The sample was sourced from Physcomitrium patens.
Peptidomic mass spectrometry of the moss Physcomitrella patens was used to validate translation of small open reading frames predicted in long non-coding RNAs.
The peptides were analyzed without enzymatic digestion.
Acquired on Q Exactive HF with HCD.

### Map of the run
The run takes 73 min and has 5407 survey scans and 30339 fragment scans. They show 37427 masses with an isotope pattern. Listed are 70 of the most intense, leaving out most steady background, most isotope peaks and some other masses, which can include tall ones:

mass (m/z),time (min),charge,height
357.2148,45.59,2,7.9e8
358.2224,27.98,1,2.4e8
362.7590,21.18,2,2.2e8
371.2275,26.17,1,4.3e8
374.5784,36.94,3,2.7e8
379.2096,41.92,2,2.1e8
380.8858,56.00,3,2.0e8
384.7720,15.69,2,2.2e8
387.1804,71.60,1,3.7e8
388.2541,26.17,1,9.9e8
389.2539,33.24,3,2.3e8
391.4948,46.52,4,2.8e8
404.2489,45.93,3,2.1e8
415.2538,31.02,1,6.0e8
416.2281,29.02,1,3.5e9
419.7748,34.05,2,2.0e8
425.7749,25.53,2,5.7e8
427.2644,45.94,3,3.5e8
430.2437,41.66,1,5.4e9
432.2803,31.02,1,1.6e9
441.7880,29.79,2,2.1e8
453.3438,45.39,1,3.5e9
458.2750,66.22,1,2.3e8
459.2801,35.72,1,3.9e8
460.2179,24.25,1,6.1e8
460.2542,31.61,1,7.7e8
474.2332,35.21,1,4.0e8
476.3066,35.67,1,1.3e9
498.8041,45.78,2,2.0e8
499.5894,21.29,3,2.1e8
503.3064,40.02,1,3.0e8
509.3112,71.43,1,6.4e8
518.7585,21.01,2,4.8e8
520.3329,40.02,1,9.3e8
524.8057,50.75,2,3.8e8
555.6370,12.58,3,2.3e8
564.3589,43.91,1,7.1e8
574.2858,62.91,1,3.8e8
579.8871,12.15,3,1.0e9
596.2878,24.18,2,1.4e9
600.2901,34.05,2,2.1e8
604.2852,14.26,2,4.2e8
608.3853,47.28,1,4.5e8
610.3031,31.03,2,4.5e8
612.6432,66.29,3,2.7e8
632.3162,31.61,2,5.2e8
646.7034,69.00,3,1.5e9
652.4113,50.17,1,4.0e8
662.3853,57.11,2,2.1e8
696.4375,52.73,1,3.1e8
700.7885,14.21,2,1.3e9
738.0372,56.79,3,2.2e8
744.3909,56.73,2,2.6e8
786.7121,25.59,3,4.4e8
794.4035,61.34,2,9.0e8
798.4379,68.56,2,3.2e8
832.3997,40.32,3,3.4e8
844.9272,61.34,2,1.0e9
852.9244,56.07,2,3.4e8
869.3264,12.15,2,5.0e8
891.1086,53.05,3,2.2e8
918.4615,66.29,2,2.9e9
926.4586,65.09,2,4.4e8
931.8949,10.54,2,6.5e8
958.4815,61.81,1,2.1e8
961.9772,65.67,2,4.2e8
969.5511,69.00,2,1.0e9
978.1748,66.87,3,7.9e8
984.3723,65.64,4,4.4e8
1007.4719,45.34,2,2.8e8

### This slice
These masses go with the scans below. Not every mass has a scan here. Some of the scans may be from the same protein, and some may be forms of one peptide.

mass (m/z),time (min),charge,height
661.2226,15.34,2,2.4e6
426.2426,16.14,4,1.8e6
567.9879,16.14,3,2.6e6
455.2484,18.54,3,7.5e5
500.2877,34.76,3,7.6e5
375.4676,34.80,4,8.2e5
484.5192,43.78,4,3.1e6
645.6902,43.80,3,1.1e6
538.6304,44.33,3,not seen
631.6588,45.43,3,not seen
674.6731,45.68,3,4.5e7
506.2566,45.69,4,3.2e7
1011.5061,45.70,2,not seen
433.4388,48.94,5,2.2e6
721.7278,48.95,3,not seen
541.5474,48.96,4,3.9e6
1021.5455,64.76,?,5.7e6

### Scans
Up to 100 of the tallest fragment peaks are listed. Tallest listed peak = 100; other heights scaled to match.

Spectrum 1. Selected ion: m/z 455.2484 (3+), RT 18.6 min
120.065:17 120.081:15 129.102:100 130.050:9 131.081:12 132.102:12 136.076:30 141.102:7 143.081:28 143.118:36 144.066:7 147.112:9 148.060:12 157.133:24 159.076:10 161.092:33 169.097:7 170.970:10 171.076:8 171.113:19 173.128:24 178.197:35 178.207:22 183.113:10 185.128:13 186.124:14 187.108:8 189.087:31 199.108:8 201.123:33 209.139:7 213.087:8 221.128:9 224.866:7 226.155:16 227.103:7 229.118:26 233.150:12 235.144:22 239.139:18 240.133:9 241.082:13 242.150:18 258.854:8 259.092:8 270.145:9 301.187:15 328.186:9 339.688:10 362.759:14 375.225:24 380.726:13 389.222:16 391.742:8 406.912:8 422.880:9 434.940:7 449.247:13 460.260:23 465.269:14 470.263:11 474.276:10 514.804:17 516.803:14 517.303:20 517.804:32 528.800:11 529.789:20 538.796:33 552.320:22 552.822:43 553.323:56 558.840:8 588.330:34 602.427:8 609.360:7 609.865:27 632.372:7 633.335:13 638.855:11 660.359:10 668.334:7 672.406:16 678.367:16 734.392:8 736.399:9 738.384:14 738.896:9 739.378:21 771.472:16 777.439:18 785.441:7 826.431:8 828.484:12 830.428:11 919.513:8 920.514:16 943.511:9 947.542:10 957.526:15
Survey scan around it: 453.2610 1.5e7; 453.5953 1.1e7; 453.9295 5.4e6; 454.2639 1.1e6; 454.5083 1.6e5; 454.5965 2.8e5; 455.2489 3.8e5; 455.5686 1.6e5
Rank 1: STVEETDKKIIT (99%)
Fragment assignments: 120.07 -> y1 | 233.15 -> y2 | 602.43 -> y5 | 947.54 -> y8 | 474.28 -> y8 2+ | 538.80 -> y9 2+ | 588.33 -> y10 2+ | 638.86 -> y11 2+ | 189.09 -> b2 | 465.27 -> y8-H2O 2+ | 529.79 -> y9-H2O 2+ | 171.08 -> b2-H2O | 270.15 -> b3-H2O | 161.09 -> a2 | 449.25 -> precursor-H2O 3+

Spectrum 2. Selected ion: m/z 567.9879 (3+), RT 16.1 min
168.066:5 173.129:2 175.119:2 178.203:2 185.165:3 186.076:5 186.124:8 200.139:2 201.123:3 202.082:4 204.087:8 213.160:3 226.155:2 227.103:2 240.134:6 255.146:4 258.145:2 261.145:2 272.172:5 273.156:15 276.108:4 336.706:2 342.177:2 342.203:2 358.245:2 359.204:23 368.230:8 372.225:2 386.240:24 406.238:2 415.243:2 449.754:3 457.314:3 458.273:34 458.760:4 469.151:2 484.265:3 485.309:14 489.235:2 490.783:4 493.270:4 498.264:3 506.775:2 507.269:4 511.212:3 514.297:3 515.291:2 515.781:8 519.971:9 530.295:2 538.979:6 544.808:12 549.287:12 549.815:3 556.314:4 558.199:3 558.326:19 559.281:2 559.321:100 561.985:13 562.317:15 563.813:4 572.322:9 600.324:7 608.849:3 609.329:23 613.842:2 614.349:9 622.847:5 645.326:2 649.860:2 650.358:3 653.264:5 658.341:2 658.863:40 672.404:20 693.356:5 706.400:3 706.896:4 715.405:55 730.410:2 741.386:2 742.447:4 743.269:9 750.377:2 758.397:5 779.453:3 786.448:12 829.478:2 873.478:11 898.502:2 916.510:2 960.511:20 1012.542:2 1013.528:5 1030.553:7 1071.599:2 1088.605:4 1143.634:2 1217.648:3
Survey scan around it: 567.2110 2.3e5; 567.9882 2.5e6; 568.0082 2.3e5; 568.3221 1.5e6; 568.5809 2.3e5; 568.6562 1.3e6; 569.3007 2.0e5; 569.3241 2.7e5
Rank 1: SGKLVEKSSNITVSPR (99%)
Fragment assignments: 175.12 -> y1 | 272.17 -> y2 | 359.20 -> y3 | 458.27 -> y4 | 559.32 -> y5 | 672.40 -> y6 | 336.71 -> y6 2+ | 786.45 -> y7 | 873.48 -> y8 | 960.51 -> y9 | 1088.61 -> y10 | 544.81 -> y10 2+ | 1217.65 -> y11 | 609.33 -> y11 2+ | 658.86 -> y12 2+ | 715.41 -> y13 2+ | 779.45 -> y14 2+ | 519.97 -> y14 3+ | 538.98 -> y15 3+ | 273.16 -> b3 | 386.24 -> b4 | 485.31 -> b5 | 614.35 -> b6 | 742.45 -> b7 | 829.48 -> b8 | 415.24 -> b8 2+ | 916.51 -> b9 | 458.76 -> b9 2+ | 1030.55 -> b10 | 515.78 -> b10 2+ | 1143.63 -> b11 | 572.32 -> b11 2+ | 622.85 -> b12 2+ | 342.18 -> y3-NH3 | 600.32 -> y11-H2O 2+ | 649.86 -> y12-H2O 2+ | 706.40 -> y13-H2O 2+ | 255.15 -> b3-H2O | 368.23 -> b4-H2O | 406.24 -> b8-H2O 2+ | 898.50 -> b9-H2O | 449.75 -> b9-H2O 2+ | 1012.54 -> b10-H2O | 1013.53 -> b10-NH3 | 506.78 -> b10-H2O 2+ | 507.27 -> b10-NH3 2+ | 563.81 -> b11-NH3 2+ | 613.84 -> b12-H2O 2+ | 706.90 -> b14-H2O 2+ | 358.25 -> a4 | 457.31 -> a5 | 561.99 -> precursor-H2O 3+ | 562.32 -> precursor-NH3 3+ | 173.13 -> internal TV-CO | 185.17 -> internal LV-CO | 186.12 -> internal GK | 201.12 -> internal TV | 202.08 -> internal SN | 213.16 -> internal LV | 240.13 -> internal EK-H2O | 258.15 -> internal EK | 342.20 -> internal LVE

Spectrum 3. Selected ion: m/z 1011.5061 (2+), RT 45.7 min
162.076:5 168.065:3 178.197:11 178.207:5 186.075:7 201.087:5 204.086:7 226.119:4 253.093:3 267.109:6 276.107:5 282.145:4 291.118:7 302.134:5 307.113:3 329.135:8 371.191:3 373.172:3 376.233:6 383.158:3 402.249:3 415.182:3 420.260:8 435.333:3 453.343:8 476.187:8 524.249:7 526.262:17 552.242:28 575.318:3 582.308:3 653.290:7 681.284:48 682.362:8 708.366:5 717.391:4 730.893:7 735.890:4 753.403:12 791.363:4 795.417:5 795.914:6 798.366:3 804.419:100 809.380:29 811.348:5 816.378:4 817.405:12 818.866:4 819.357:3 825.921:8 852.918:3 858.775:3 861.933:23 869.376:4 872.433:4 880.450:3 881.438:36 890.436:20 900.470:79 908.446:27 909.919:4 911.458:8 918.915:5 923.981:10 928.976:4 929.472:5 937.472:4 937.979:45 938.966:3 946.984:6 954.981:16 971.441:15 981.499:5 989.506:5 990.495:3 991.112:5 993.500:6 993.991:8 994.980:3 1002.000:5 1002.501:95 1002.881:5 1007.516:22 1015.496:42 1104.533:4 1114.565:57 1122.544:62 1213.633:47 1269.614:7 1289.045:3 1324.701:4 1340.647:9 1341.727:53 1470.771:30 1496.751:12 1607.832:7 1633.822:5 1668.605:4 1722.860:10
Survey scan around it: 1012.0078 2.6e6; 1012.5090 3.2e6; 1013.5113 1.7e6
Rank 1: (ac)-ASVDHEKVVDFARHQLE (99%)
Fragment assignments: 526.26 -> y4 | 682.36 -> y5 | 753.40 -> y6 | 900.47 -> y7 | 1015.50 -> y8 | 1114.57 -> y9 | 1213.63 -> y10 | 1341.73 -> y11 | 1470.77 -> y12 | 735.89 -> y12 2+ | 1607.83 -> y13 | 804.42 -> y13 2+ | 1722.86 -> y14 | 861.93 -> y14 2+ | 911.46 -> y15 2+ | 954.98 -> y16 2+ | 201.09 -> b2 | 415.18 -> b4 | 552.24 -> b5 | 681.28 -> b6 | 809.38 -> b7 | 908.45 -> b8 | 1007.52 -> b9 | 1122.54 -> b10 | 1269.61 -> b11 | 1340.65 -> b12 | 1496.75 -> b13 | 1633.82 -> b14 | 817.41 -> b14 2+ | 881.44 -> b15 2+ | 937.98 -> b16 2+ | 371.19 -> y3-H2O | 1324.70 -> y11-NH3 | 795.42 -> y13-H2O 2+ | 282.15 -> b3-H2O | 791.36 -> b7-H2O | 890.44 -> b8-H2O | 989.51 -> b9-H2O | 990.50 -> b9-NH3 | 1104.53 -> b10-H2O | 872.43 -> b15-H2O 2+ | 928.98 -> b16-H2O 2+ | 929.47 -> b16-NH3 2+ | 524.25 -> a5 | 653.29 -> a6 | 880.45 -> a8 | 1002.50 -> precursor-H2O 2+ | 253.09 -> internal DH | 267.11 -> internal HE | 302.13 -> internal SVD | 795.91 -> y13-H2O 2+ 13C

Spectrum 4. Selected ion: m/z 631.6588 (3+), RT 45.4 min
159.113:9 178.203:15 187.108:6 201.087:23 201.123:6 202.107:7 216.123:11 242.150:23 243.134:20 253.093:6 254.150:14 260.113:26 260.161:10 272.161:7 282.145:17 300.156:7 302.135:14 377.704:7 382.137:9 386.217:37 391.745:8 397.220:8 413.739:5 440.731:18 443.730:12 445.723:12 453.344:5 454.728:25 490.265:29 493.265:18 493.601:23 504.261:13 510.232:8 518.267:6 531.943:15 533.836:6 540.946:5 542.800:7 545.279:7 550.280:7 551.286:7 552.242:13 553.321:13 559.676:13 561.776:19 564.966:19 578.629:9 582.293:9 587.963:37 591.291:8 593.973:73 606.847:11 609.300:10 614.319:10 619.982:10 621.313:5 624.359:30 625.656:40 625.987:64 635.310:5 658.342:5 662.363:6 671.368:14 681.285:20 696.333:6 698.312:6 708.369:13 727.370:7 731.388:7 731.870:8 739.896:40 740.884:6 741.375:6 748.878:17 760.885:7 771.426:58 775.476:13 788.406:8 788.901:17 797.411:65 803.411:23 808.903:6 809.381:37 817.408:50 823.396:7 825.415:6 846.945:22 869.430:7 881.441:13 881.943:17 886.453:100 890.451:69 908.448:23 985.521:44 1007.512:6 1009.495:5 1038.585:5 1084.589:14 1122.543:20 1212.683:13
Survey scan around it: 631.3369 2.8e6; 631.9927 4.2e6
Compared with scan 3, this peptide measures about 129.04 Da lighter. The peaks in common include that scan's b5, b6, b7, b8, b9, b10, b14 2+ and b15 2+. Shifted by that mass: scan 3's y4 to 397.22 (y3 here), y5 to 553.32 (y4 here), y6 to 624.36 (y5 here), y7 to 771.43 (y6 here), y8 to 886.45 (y7 here).
Rank 1: (ac)-ASVDHEKVVDFARHQL (99%)
Fragment assignments: 260.16 -> y2 | 397.22 -> y3 | 553.32 -> y4 | 624.36 -> y5 | 771.43 -> y6 | 386.22 -> y6 2+ | 886.45 -> y7 | 443.73 -> y7 2+ | 985.52 -> y8 | 493.27 -> y8 2+ | 1084.59 -> y9 | 542.80 -> y9 2+ | 1212.68 -> y10 | 606.85 -> y10 2+ | 671.37 -> y11 2+ | 739.90 -> y12 2+ | 797.41 -> y13 2+ | 531.94 -> y13 3+ | 846.95 -> y14 2+ | 564.97 -> y14 3+ | 593.97 -> y15 3+ | 201.09 -> b2 | 300.16 -> b3 | 552.24 -> b5 | 681.29 -> b6 | 809.38 -> b7 | 908.45 -> b8 | 454.73 -> b8 2+ | 1007.51 -> b9 | 504.26 -> b9 2+ | 1122.54 -> b10 | 561.78 -> b10 2+ | 635.31 -> b11 2+ | 748.88 -> b13 2+ | 817.41 -> b14 2+ | 881.44 -> b15 2+ | 242.15 -> y2-H2O | 243.13 -> y2-NH3 | 377.70 -> y6-NH3 2+ | 869.43 -> y7-NH3 | 662.36 -> y11-H2O 2+ | 731.39 -> y12-NH3 2+ | 788.41 -> y13-H2O 2+ | 788.90 -> y13-NH3 2+ | 881.94 -> y15-NH3 2+ | 282.15 -> b3-H2O | 445.72 -> b8-H2O 2+ | 808.90 -> b14-NH3 2+ | 272.16 -> a3 | 625.66 -> precursor-H2O 3+ | 625.99 -> precursor-NH3 3+ | 159.11 -> internal SV-CO | 187.11 -> internal SV | 253.09 -> internal DH | 302.14 -> internal SVD | 382.14 -> internal DHE | 510.23 -> internal DHEK

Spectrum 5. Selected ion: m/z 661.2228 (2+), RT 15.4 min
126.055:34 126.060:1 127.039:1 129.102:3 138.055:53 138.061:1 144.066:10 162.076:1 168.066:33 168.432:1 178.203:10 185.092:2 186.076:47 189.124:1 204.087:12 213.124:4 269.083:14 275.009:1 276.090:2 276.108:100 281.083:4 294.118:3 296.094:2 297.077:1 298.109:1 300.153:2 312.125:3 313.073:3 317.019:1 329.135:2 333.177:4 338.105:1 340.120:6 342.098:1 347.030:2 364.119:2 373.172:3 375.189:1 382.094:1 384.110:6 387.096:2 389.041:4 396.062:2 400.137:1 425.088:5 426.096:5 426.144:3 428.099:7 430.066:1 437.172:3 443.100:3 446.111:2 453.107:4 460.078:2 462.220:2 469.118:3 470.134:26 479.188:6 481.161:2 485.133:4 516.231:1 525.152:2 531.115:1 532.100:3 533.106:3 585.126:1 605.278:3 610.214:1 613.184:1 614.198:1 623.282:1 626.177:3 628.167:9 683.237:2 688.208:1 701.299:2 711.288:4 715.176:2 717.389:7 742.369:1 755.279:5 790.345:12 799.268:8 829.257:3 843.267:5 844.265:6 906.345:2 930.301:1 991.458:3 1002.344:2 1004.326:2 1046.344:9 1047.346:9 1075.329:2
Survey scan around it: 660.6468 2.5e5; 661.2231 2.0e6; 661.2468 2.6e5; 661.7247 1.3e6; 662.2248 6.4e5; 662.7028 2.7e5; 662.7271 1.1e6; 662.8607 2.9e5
Rank 1: no peptide assigned

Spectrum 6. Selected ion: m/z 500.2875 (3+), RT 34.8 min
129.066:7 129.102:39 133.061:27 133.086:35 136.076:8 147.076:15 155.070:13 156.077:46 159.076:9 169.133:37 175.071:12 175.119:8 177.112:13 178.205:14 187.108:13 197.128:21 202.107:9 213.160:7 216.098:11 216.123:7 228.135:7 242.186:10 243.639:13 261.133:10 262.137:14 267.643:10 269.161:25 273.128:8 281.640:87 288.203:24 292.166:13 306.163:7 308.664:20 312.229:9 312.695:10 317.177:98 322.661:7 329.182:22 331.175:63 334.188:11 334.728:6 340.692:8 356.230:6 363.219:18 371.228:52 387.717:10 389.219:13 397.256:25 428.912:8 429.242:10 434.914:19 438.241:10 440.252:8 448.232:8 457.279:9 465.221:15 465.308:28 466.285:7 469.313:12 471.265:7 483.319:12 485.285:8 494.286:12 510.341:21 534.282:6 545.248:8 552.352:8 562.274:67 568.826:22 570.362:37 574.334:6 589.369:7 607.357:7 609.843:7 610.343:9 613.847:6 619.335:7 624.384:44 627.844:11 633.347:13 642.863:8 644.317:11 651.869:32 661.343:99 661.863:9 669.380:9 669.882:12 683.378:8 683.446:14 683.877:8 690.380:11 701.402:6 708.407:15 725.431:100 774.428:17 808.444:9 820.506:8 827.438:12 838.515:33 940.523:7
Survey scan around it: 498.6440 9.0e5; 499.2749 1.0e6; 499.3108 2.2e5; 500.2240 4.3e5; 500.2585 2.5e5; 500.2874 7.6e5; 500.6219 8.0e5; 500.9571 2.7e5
Rank 1: PVHNNVLTNLKIH (99%)
Fragment assignments: 156.08 -> y1 | 269.16 -> y2 | 397.26 -> y3 | 510.34 -> y4 | 624.38 -> y5 | 312.70 -> y5 2+ | 725.43 -> y6 | 363.22 -> y6 2+ | 838.52 -> y7 | 651.87 -> y11 2+ | 434.91 -> y11 3+ | 701.40 -> y12 2+ | 197.13 -> b2 | 334.19 -> b3 | 448.23 -> b4 | 562.27 -> b5 | 281.64 -> b5 2+ | 661.34 -> b6 | 331.18 -> b6 2+ | 774.43 -> b7 | 387.72 -> b7 2+ | 438.24 -> b8 2+ | 607.36 -> y5-NH3 | 708.41 -> y6-NH3 | 820.51 -> y7-H2O | 574.33 -> y10-H2O 2+ | 642.86 -> y11-H2O 2+ | 545.25 -> b5-NH3 | 273.13 -> b5-NH3 2+ | 644.32 -> b6-NH3 | 322.66 -> b6-NH3 2+ | 169.13 -> a2 | 534.28 -> a5 | 633.35 -> a6 | 494.29 -> precursor-H2O 3+ | 213.16 -> internal VL | 216.10 -> internal TN | 228.14 -> internal NL | 242.19 -> internal LK | 329.18 -> internal LTN | 356.23 -> internal NLK | 457.28 -> internal TNLK | 465.22 -> internal VHNN | 469.31 -> internal NLKI

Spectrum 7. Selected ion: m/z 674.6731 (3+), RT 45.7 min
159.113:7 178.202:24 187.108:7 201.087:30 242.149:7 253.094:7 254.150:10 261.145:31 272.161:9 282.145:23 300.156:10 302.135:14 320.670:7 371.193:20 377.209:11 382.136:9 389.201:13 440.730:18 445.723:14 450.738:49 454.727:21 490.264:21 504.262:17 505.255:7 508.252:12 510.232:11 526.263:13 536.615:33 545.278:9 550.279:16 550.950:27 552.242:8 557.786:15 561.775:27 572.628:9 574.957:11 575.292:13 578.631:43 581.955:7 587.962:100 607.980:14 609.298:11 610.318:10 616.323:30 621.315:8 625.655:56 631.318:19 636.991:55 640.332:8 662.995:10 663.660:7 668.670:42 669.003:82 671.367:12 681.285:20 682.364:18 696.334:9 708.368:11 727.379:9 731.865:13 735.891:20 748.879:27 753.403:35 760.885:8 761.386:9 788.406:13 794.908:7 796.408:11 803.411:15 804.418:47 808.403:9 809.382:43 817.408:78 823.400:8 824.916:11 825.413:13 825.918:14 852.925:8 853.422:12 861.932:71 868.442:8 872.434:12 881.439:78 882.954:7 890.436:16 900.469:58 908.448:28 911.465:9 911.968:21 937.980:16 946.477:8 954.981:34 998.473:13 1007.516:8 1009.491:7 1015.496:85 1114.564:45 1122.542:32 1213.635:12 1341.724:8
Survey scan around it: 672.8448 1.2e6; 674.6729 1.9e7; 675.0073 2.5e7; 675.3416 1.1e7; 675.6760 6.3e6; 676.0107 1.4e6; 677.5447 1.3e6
The same neutral mass as scan 3, in a different charge state and at about the same time. The peaks in common include scan 3's y9, y10, y11, y12 2+, y13 2+, y14 2+, y15 2+ and y16 2+.
Rank 1: (ac)-ASVDHEKVVDFARHQLE (99%)
Fragment assignments: 261.15 -> y2 | 389.20 -> y3 | 526.26 -> y4 | 682.36 -> y5 | 753.40 -> y6 | 900.47 -> y7 | 450.74 -> y7 2+ | 1015.50 -> y8 | 508.25 -> y8 2+ | 1114.56 -> y9 | 557.79 -> y9 2+ | 1213.64 -> y10 | 1341.72 -> y11 | 671.37 -> y11 2+ | 735.89 -> y12 2+ | 804.42 -> y13 2+ | 861.93 -> y14 2+ | 574.96 -> y14 3+ | 911.47 -> y15 2+ | 607.98 -> y15 3+ | 954.98 -> y16 2+ | 636.99 -> y16 3+ | 201.09 -> b2 | 300.16 -> b3 | 552.24 -> b5 | 681.29 -> b6 | 809.38 -> b7 | 908.45 -> b8 | 454.73 -> b8 2+ | 1007.52 -> b9 | 504.26 -> b9 2+ | 1122.54 -> b10 | 561.78 -> b10 2+ | 748.88 -> b13 2+ | 817.41 -> b14 2+ | 881.44 -> b15 2+ | 937.98 -> b16 2+ | 371.19 -> y3-H2O | 998.47 -> y8-NH3 | 727.38 -> y12-NH3 2+ | 852.93 -> y14-H2O 2+ | 853.42 -> y14-NH3 2+ | 946.48 -> y16-NH3 2+ | 282.15 -> b3-H2O | 890.44 -> b8-H2O | 445.72 -> b8-H2O 2+ | 808.40 -> b14-H2O 2+ | 872.43 -> b15-H2O 2+ | 272.16 -> a3 | 668.67 -> precursor-H2O 3+ | 669.00 -> precursor-NH3 3+ | 159.11 -> internal SV-CO | 187.11 -> internal SV | 242.15 -> internal QL | 253.09 -> internal DH | 302.14 -> internal SVD | 382.14 -> internal DHE | 510.23 -> internal DHEK | 575.29 -> y14 3+ 13C

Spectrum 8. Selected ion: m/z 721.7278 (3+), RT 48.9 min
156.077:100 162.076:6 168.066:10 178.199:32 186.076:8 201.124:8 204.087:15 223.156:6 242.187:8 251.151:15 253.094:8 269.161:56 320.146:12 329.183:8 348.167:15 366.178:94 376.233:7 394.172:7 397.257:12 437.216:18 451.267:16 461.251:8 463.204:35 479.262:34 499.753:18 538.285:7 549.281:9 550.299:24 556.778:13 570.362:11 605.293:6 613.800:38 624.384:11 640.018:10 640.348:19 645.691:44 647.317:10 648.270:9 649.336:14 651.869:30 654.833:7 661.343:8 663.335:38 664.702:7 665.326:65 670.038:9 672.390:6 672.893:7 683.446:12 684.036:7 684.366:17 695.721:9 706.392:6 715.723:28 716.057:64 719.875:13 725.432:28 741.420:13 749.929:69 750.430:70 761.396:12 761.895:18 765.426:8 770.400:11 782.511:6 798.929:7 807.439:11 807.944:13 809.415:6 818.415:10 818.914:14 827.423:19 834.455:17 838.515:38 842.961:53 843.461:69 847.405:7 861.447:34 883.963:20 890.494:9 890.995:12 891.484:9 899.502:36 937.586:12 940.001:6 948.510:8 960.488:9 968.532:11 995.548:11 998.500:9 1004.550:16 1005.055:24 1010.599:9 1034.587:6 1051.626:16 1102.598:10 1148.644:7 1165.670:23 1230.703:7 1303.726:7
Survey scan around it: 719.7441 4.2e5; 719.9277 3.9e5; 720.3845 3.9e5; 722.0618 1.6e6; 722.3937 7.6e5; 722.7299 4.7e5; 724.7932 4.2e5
Compared with scan 6, the neutral mass is about 664.32 Da heavier. The peaks in common include that scan's y1, y2, y3, y5, y6, y7 and y11 2+. Moved by the same mass, divided by the ion's charge: that scan's b2 to 861.45 (b8 here), b3 to 998.50 (b9 here), b5 2+ to 613.80 (b11 2+ here), b6 2+ to 663.34 (b12 2+ here), b7 2+ to 719.88 (b13 2+ here).
Rank 1: LDHLADPVHNNVLTNLKIH (99%)
Fragment assignments: 156.08 -> y1 | 269.16 -> y2 | 397.26 -> y3 | 624.38 -> y5 | 725.43 -> y6 | 838.52 -> y7 | 937.59 -> y8 | 1051.63 -> y9 | 1165.67 -> y10 | 651.87 -> y11 2+ | 749.93 -> y13 2+ | 807.44 -> y14 2+ | 842.96 -> y15 2+ | 899.50 -> y16 2+ | 645.69 -> y17 3+ | 684.04 -> y18 3+ | 366.18 -> b3 | 479.26 -> b4 | 550.30 -> b5 | 665.33 -> b6 | 861.45 -> b8 | 998.50 -> b9 | 499.75 -> b9 2+ | 556.78 -> b10 2+ | 613.80 -> b11 2+ | 663.34 -> b12 2+ | 719.88 -> b13 2+ | 770.40 -> b14 2+ | 827.42 -> b15 2+ | 883.96 -> b16 2+ | 1004.55 -> b18 2+ | 251.15 -> y2-H2O | 1148.64 -> y10-NH3 | 741.42 -> y13-NH3 2+ | 798.93 -> y14-NH3 2+ | 834.46 -> y15-NH3 2+ | 890.49 -> y16-H2O 2+ | 891.00 -> y16-NH3 2+ | 348.17 -> b3-H2O | 461.25 -> b4-H2O | 647.32 -> b6-H2O | 761.40 -> b14-H2O 2+ | 818.42 -> b15-H2O 2+ | 818.91 -> b15-NH3 2+ | 995.55 -> b18-H2O 2+ | 201.12 -> a2 | 451.27 -> a4 | 715.72 -> precursor-H2O 3+ | 716.06 -> precursor-NH3 3+ | 242.19 -> internal LK | 253.09 -> internal DH | 329.18 -> internal LTN | 437.22 -> internal DHLA | 661.34 -> internal PVHNNV | 684.37 -> y18 3+ 13C | 750.43 -> y13 2+ 13C | 761.90 -> b14-H2O 2+ 13C | 807.94 -> y14 2+ 13C | 843.46 -> y15 2+ 13C | 1005.06 -> b18 2+ 13C

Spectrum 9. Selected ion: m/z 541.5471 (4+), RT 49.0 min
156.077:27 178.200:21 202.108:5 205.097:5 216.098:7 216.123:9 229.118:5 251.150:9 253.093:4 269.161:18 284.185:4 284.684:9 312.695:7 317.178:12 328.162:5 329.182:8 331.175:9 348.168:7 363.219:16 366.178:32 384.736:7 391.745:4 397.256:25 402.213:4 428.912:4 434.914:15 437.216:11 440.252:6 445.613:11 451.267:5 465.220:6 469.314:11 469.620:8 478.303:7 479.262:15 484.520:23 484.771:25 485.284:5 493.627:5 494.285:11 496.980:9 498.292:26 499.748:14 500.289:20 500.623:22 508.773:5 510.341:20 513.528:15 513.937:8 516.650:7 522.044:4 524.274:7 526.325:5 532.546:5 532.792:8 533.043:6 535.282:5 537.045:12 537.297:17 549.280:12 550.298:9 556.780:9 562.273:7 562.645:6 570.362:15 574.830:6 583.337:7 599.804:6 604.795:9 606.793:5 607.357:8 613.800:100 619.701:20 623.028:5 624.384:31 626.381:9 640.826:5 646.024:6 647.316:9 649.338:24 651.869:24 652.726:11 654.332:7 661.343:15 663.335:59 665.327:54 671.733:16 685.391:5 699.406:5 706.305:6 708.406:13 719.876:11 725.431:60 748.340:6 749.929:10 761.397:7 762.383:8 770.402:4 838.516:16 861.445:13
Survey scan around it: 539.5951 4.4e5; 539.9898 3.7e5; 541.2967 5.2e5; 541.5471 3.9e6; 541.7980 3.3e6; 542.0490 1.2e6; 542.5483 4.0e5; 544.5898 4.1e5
The same neutral mass as scan 8, at another charge and at about the same time. The peaks in common include that scan's y1, y2, y3, y5, y6, y7, y11 2+ and y13 2+.
Rank 1: LDHLADPVHNNVLTNLKIH (99%)
Fragment assignments: 156.08 -> y1 | 269.16 -> y2 | 397.26 -> y3 | 510.34 -> y4 | 624.38 -> y5 | 312.70 -> y5 2+ | 725.43 -> y6 | 363.22 -> y6 2+ | 838.52 -> y7 | 583.34 -> y10 2+ | 651.87 -> y11 2+ | 434.91 -> y11 3+ | 749.93 -> y13 2+ | 500.29 -> y13 3+ | 484.52 -> y17 4+ | 229.12 -> b2 | 366.18 -> b3 | 479.26 -> b4 | 550.30 -> b5 | 665.33 -> b6 | 762.38 -> b7 | 861.45 -> b8 | 556.78 -> b10 2+ | 613.80 -> b11 2+ | 663.34 -> b12 2+ | 719.88 -> b13 2+ | 770.40 -> b14 2+ | 513.94 -> b14 3+ | 251.15 -> y2-H2O | 607.36 -> y5-NH3 | 708.41 -> y6-NH3 | 574.83 -> y10-NH3 2+ | 348.17 -> b3-H2O | 647.32 -> b6-H2O | 604.80 -> b11-H2O 2+ | 654.33 -> b12-H2O 2+ | 761.40 -> b14-H2O 2+ | 451.27 -> a4 | 537.05 -> precursor-H2O 4+ | 537.30 -> precursor-NH3 4+ | 216.10 -> internal TN | 253.09 -> internal DH | 328.16 -> internal NNV | 329.18 -> internal LTN | 437.22 -> internal DHLA | 465.22 -> internal VHNN | 469.31 -> internal NLKI | 562.27 -> internal PVHNN | 661.34 -> internal PVHNNV | 484.77 -> y17 4+ 13C | 500.62 -> y13 3+ 13C

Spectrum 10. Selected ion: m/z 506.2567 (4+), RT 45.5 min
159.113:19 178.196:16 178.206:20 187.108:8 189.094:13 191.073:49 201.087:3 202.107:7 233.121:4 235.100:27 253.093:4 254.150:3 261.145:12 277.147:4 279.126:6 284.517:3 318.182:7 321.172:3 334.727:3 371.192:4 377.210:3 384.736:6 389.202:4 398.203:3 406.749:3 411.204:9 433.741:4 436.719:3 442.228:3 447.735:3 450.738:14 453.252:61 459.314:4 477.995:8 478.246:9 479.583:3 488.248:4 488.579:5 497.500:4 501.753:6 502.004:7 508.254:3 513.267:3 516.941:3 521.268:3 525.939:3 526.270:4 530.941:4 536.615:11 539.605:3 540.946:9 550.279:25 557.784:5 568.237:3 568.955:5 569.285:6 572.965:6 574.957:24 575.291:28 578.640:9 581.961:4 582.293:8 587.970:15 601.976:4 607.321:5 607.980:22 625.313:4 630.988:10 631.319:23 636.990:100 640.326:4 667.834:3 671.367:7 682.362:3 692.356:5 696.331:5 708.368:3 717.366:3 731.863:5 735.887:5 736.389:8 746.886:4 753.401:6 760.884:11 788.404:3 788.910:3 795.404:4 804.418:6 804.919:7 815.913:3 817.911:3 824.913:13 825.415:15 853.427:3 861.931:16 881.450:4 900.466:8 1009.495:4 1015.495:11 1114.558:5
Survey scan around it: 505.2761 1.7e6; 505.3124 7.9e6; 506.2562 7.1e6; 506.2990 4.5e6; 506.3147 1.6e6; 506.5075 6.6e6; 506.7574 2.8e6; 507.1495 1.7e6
Same neutral mass as scan 3, at another charge and at about the same time. Shared peaks include scan 3's y5, y6, y7, y8, y9, y12 2+, y13 2+ and y14 2+.
Rank 1: (ac)-ASVDHEKVVDFARHQLE (99%)
Fragment assignments: 261.15 -> y2 | 389.20 -> y3 | 682.36 -> y5 | 753.40 -> y6 | 900.47 -> y7 | 450.74 -> y7 2+ | 1015.50 -> y8 | 508.25 -> y8 2+ | 1114.56 -> y9 | 557.78 -> y9 2+ | 607.32 -> y10 2+ | 671.37 -> y11 2+ | 735.89 -> y12 2+ | 804.42 -> y13 2+ | 536.62 -> y13 3+ | 861.93 -> y14 2+ | 574.96 -> y14 3+ | 607.98 -> y15 3+ | 636.99 -> y16 3+ | 478.00 -> y16 4+ | 201.09 -> b2 | 371.19 -> y3-H2O | 442.23 -> y7-NH3 2+ | 853.43 -> y14-NH3 2+ | 501.75 -> precursor-H2O 4+ | 502.00 -> precursor-NH3 4+ | 478.25 -> y16 4+ 13C | 575.29 -> y14 3+ 13C | 736.39 -> y12 2+ 13C | 804.92 -> y13 2+ 13C

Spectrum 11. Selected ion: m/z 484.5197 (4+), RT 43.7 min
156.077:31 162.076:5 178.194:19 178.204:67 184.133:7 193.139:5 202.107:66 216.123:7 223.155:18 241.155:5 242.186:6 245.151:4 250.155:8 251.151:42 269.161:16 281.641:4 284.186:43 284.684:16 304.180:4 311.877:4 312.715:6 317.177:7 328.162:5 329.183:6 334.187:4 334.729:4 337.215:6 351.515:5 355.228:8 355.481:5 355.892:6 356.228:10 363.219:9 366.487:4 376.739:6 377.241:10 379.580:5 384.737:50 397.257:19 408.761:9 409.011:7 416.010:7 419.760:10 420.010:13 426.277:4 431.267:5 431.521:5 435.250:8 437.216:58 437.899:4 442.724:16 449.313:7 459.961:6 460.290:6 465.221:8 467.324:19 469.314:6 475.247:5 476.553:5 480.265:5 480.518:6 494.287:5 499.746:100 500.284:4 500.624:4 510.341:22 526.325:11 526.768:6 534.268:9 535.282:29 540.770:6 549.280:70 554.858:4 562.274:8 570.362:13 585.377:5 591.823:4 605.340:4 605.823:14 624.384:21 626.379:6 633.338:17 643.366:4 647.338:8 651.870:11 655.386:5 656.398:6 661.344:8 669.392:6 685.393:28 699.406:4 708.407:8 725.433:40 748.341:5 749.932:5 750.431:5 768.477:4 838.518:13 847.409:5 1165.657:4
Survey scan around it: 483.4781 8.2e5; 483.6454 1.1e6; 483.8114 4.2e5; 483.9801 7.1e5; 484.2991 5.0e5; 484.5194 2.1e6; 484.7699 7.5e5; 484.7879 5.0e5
Against scan 9, the neutral mass is about 228.11 Da lighter. Recurring here: scan 9's y4, y5, y6, y6 2+, y7, y11 2+, y13 2+ and y13 3+. Shifted by that mass, divided by the ion's charge: scan 9's b4 to 251.15 (b2 here), b6 to 437.22 (b4 here), b7 to 534.27 (b5 here), b8 to 633.34 (b6 here), b10 2+ to 442.72 (b8 2+ here).
Rank 1: HLADPVHNNVLTNLKIH (99%)
Fragment assignments: 156.08 -> y1 | 269.16 -> y2 | 397.26 -> y3 | 510.34 -> y4 | 624.38 -> y5 | 725.43 -> y6 | 363.22 -> y6 2+ | 838.52 -> y7 | 419.76 -> y7 2+ | 651.87 -> y11 2+ | 749.93 -> y13 2+ | 500.28 -> y13 3+ | 251.15 -> b2 | 437.22 -> b4 | 534.27 -> b5 | 633.34 -> b6 | 442.72 -> b8 2+ | 499.75 -> b9 2+ | 549.28 -> b10 2+ | 605.82 -> b11 2+ | 437.90 -> b12 3+ | 708.41 -> y6-NH3 | 460.29 -> y8-H2O 2+ | 304.18 -> b3-H2O | 540.77 -> b10-NH3 2+ | 647.34 -> b12-H2O 2+ | 223.16 -> a2 | 605.34 -> a6 | 480.27 -> precursor-NH3 4+ | 242.19 -> internal LK | 328.16 -> internal NNV | 329.18 -> internal LTN | 334.19 -> internal PVH | 356.23 -> internal NLK | 465.22 -> internal VHNN | 469.31 -> internal NLKI | 562.27 -> internal PVHNN | 661.34 -> internal PVHNNV | 480.52 -> precursor-NH3 4+ 13C | 750.43 -> y13 2+ 13C

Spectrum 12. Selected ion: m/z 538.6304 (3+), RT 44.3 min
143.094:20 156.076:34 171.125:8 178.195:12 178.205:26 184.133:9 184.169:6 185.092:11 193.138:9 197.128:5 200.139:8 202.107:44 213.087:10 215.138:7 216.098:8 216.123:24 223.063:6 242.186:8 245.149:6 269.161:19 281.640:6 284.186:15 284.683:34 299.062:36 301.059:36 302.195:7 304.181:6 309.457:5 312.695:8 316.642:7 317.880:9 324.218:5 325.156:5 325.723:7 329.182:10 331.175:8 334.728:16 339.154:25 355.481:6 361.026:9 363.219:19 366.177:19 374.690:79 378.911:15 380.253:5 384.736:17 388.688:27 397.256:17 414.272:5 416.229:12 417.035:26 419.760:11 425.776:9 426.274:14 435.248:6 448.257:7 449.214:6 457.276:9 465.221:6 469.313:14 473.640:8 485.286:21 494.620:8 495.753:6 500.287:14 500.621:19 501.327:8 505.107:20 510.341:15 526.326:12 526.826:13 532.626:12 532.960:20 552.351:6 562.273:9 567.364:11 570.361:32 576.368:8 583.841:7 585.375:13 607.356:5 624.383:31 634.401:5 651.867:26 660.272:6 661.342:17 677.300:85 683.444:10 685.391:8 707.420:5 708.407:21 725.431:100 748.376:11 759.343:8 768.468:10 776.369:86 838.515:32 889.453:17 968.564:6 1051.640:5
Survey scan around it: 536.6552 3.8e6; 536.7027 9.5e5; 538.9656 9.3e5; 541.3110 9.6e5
Relative to scan 6, the neutral mass is about 115.03 Da heavier. Shared peaks include that scan's y3, y4, y5, y5 2+, y6, y6 2+, y7 and y11 2+. Moved by the same mass, divided by the ion's charge: that scan's b3 to 449.21 (b4 here), b5 to 677.30 (b6 here), b5 2+ to 339.15 (b6 2+ here), b6 to 776.37 (b7 here), b6 2+ to 388.69 (b7 2+ here).
Rank 1: DPVHNNVLTNLKIH (99%)
Fragment assignments: 156.08 -> y1 | 269.16 -> y2 | 397.26 -> y3 | 510.34 -> y4 | 624.38 -> y5 | 312.70 -> y5 2+ | 725.43 -> y6 | 363.22 -> y6 2+ | 838.52 -> y7 | 419.76 -> y7 2+ | 651.87 -> y11 2+ | 500.29 -> y13 3+ | 213.09 -> b2 | 449.21 -> b4 | 677.30 -> b6 | 339.15 -> b6 2+ | 776.37 -> b7 | 388.69 -> b7 2+ | 889.45 -> b8 | 495.75 -> b9 2+ | 607.36 -> y5-NH3 | 304.18 -> y5-NH3 2+ | 707.42 -> y6-H2O | 708.41 -> y6-NH3 | 660.27 -> b6-NH3 | 759.34 -> b7-NH3 | 185.09 -> a2 | 748.38 -> a7 | 532.63 -> precursor-H2O 3+ | 532.96 -> precursor-NH3 3+ | 197.13 -> internal PV | 215.14 -> internal LT | 216.10 -> internal TN | 242.19 -> internal LK | 329.18 -> internal LTN | 457.28 -> internal TNLK | 465.22 -> internal VHNN | 469.31 -> internal NLKI | 562.27 -> internal PVHNN | 661.34 -> internal PVHNNV | 500.62 -> y13 3+ 13C

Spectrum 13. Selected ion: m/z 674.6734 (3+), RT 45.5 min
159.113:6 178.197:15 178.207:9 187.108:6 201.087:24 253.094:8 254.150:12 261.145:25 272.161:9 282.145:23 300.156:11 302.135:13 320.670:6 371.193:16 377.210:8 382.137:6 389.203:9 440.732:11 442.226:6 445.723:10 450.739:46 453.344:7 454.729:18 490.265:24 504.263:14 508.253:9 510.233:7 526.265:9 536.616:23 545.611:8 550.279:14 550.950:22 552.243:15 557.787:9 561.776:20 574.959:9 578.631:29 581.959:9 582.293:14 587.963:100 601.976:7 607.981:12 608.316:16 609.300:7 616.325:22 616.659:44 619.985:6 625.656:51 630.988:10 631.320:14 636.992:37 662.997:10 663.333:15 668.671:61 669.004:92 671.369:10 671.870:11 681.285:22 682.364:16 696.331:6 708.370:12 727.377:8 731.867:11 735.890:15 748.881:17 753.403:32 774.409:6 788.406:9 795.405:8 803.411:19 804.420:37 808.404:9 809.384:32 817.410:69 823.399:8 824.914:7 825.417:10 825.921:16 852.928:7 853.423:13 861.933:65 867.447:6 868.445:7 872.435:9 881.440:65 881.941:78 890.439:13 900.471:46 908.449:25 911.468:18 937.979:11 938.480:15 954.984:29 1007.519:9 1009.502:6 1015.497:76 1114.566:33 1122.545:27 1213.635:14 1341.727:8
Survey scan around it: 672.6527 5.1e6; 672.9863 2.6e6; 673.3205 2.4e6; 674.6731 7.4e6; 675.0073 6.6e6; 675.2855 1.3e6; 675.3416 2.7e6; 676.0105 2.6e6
Same neutral mass as scan 10, at another charge and at about the same time. The peaks in common include that scan's y9 2+, y11 2+, y12 2+, y13 2+, y14 2+, y14 3+, y15 3+ and y16 3+.
Rank 1: (ac)-ASVDHEKVVDFARHQLE (99%)
Fragment assignments: 261.15 -> y2 | 389.20 -> y3 | 526.27 -> y4 | 682.36 -> y5 | 753.40 -> y6 | 900.47 -> y7 | 450.74 -> y7 2+ | 1015.50 -> y8 | 508.25 -> y8 2+ | 1114.57 -> y9 | 557.79 -> y9 2+ | 1213.64 -> y10 | 1341.73 -> y11 | 671.37 -> y11 2+ | 735.89 -> y12 2+ | 804.42 -> y13 2+ | 861.93 -> y14 2+ | 574.96 -> y14 3+ | 911.47 -> y15 2+ | 607.98 -> y15 3+ | 954.98 -> y16 2+ | 636.99 -> y16 3+ | 201.09 -> b2 | 300.16 -> b3 | 552.24 -> b5 | 681.29 -> b6 | 809.38 -> b7 | 908.45 -> b8 | 454.73 -> b8 2+ | 1007.52 -> b9 | 504.26 -> b9 2+ | 1122.55 -> b10 | 561.78 -> b10 2+ | 748.88 -> b13 2+ | 817.41 -> b14 2+ | 881.44 -> b15 2+ | 937.98 -> b16 2+ | 371.19 -> y3-H2O | 442.23 -> y7-NH3 2+ | 727.38 -> y12-NH3 2+ | 852.93 -> y14-H2O 2+ | 853.42 -> y14-NH3 2+ | 282.15 -> b3-H2O | 890.44 -> b8-H2O | 445.72 -> b8-H2O 2+ | 808.40 -> b14-H2O 2+ | 872.44 -> b15-H2O 2+ | 272.16 -> a3 | 668.67 -> precursor-H2O 3+ | 669.00 -> precursor-NH3 3+ | 159.11 -> internal SV-CO | 187.11 -> internal SV | 253.09 -> internal DH | 302.14 -> internal SVD | 382.14 -> internal DHE | 510.23 -> internal DHEK | 608.32 -> y15 3+ 13C | 671.87 -> y11 2+ 13C | 881.94 -> b15 2+ 13C | 938.48 -> b16 2+ 13C

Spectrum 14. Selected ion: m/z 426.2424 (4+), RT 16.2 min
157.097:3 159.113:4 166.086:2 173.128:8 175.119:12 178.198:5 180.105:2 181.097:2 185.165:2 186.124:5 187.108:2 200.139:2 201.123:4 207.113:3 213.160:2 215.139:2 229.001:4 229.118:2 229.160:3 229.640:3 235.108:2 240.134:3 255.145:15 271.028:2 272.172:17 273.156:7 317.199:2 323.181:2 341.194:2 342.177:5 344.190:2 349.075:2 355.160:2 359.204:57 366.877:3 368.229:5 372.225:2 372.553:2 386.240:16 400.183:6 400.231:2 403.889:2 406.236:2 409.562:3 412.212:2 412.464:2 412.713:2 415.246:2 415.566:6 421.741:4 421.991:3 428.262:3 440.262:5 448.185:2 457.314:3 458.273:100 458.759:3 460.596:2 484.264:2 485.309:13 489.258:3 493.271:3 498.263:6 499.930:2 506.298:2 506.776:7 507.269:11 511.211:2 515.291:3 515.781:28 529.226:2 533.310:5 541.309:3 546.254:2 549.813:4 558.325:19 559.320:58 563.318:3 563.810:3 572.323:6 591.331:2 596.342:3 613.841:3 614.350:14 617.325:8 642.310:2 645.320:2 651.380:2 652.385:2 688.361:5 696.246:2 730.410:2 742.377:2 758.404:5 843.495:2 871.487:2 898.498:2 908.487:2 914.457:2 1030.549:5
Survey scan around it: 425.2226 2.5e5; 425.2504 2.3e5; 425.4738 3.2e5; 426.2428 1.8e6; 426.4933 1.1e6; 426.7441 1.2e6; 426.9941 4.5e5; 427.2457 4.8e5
The same neutral mass as scan 2, in a different charge state and at about the same time. Recurring here: that scan's b10, b10 2+, b11 2+, y1, y2, y3, y4 and y5.
Rank 1: SGKLVEKSSNITVSPR (99%)
Fragment assignments: 175.12 -> y1 | 272.17 -> y2 | 359.20 -> y3 | 180.11 -> y3 2+ | 458.27 -> y4 | 229.64 -> y4 2+ | 559.32 -> y5 | 273.16 -> b3 | 386.24 -> b4 | 485.31 -> b5 | 614.35 -> b6 | 415.25 -> b8 2+ | 458.76 -> b9 2+ | 1030.55 -> b10 | 515.78 -> b10 2+ | 344.19 -> b10 3+ | 572.32 -> b11 2+ | 415.57 -> b12 3+ | 341.19 -> y3-H2O | 342.18 -> y3-NH3 | 440.26 -> y4-H2O | 541.31 -> y5-H2O | 255.15 -> b3-H2O | 368.23 -> b4-H2O | 596.34 -> b6-H2O | 406.24 -> b8-H2O 2+ | 898.50 -> b9-H2O | 506.78 -> b10-H2O 2+ | 507.27 -> b10-NH3 2+ | 563.32 -> b11-H2O 2+ | 563.81 -> b11-NH3 2+ | 613.84 -> b12-H2O 2+ | 457.31 -> a5 | 421.74 -> precursor-H2O 4+ | 421.99 -> precursor-NH3 4+ | 159.11 -> internal VS-CO | 173.13 -> internal TV-CO | 185.17 -> internal LV-CO | 186.12 -> internal GK | 187.11 -> internal VS | 201.12 -> internal TV | 213.16 -> internal LV | 215.14 -> internal IT | 229.12 -> internal VE

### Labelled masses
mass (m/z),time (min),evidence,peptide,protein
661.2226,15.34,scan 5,unassigned,-
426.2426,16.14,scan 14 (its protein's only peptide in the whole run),SGKLVEKSSNITVSPR,Photosystem I reaction center subunit III (A0A2K1IN36) (rests on one peptide)
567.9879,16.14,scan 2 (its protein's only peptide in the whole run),SGKLVEKSSNITVSPR,Photosystem I reaction center subunit III (A0A2K1IN36) (rests on one peptide)
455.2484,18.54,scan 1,STVEETDKKIIT,Uncharacterized protein (A0A2K1J8R2)
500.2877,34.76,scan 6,PVHNNVLTNLKIH,"Chlorophyll a-b binding protein, chloroplastic (A0A2K1IB10)"
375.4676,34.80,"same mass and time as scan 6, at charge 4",PVHNNVLTNLKIH,"Chlorophyll a-b binding protein, chloroplastic (A0A2K1IB10)"
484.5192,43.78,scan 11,HLADPVHNNVLTNLKIH,"Chlorophyll a-b binding protein, chloroplastic (A0A2K1IB10)"
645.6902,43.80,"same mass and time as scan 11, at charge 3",HLADPVHNNVLTNLKIH,"Chlorophyll a-b binding protein, chloroplastic (A0A2K1IB10)"
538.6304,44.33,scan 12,DPVHNNVLTNLKIH,"Chlorophyll a-b binding protein, chloroplastic (A0A2K1IB10)"
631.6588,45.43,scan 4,(ac)-ASVDHEKVVDFARHQL,Uncharacterized protein (A0A2K1J8R2)
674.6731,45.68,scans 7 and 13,(ac)-ASVDHEKVVDFARHQLE,Uncharacterized protein (A0A2K1J8R2)
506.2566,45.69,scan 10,(ac)-ASVDHEKVVDFARHQLE,Uncharacterized protein (A0A2K1J8R2)
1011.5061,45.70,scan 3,(ac)-ASVDHEKVVDFARHQLE,Uncharacterized protein (A0A2K1J8R2)
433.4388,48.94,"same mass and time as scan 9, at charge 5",LDHLADPVHNNVLTNLKIH,"Chlorophyll a-b binding protein, chloroplastic (A0A2K1IB10)"
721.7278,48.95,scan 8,LDHLADPVHNNVLTNLKIH,"Chlorophyll a-b binding protein, chloroplastic (A0A2K1IB10)"
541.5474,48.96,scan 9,LDHLADPVHNNVLTNLKIH,"Chlorophyll a-b binding protein, chloroplastic (A0A2K1IB10)"
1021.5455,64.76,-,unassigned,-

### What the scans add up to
- Scans 1, 3, 4, 7, 10 and 13: 3 peptides of Uncharacterized protein (PHYPA_021021, A0A2K1J8R2). These scans cover residues 2-18 and 540-551 of its 562 residues.
- Scans 6, 8, 9, 11 and 12: 4 peptides of Chlorophyll a-b binding protein, chloroplastic (LOC112278439, A0A2K1IB10). These scans cover residues 305-323 of its 323 residues.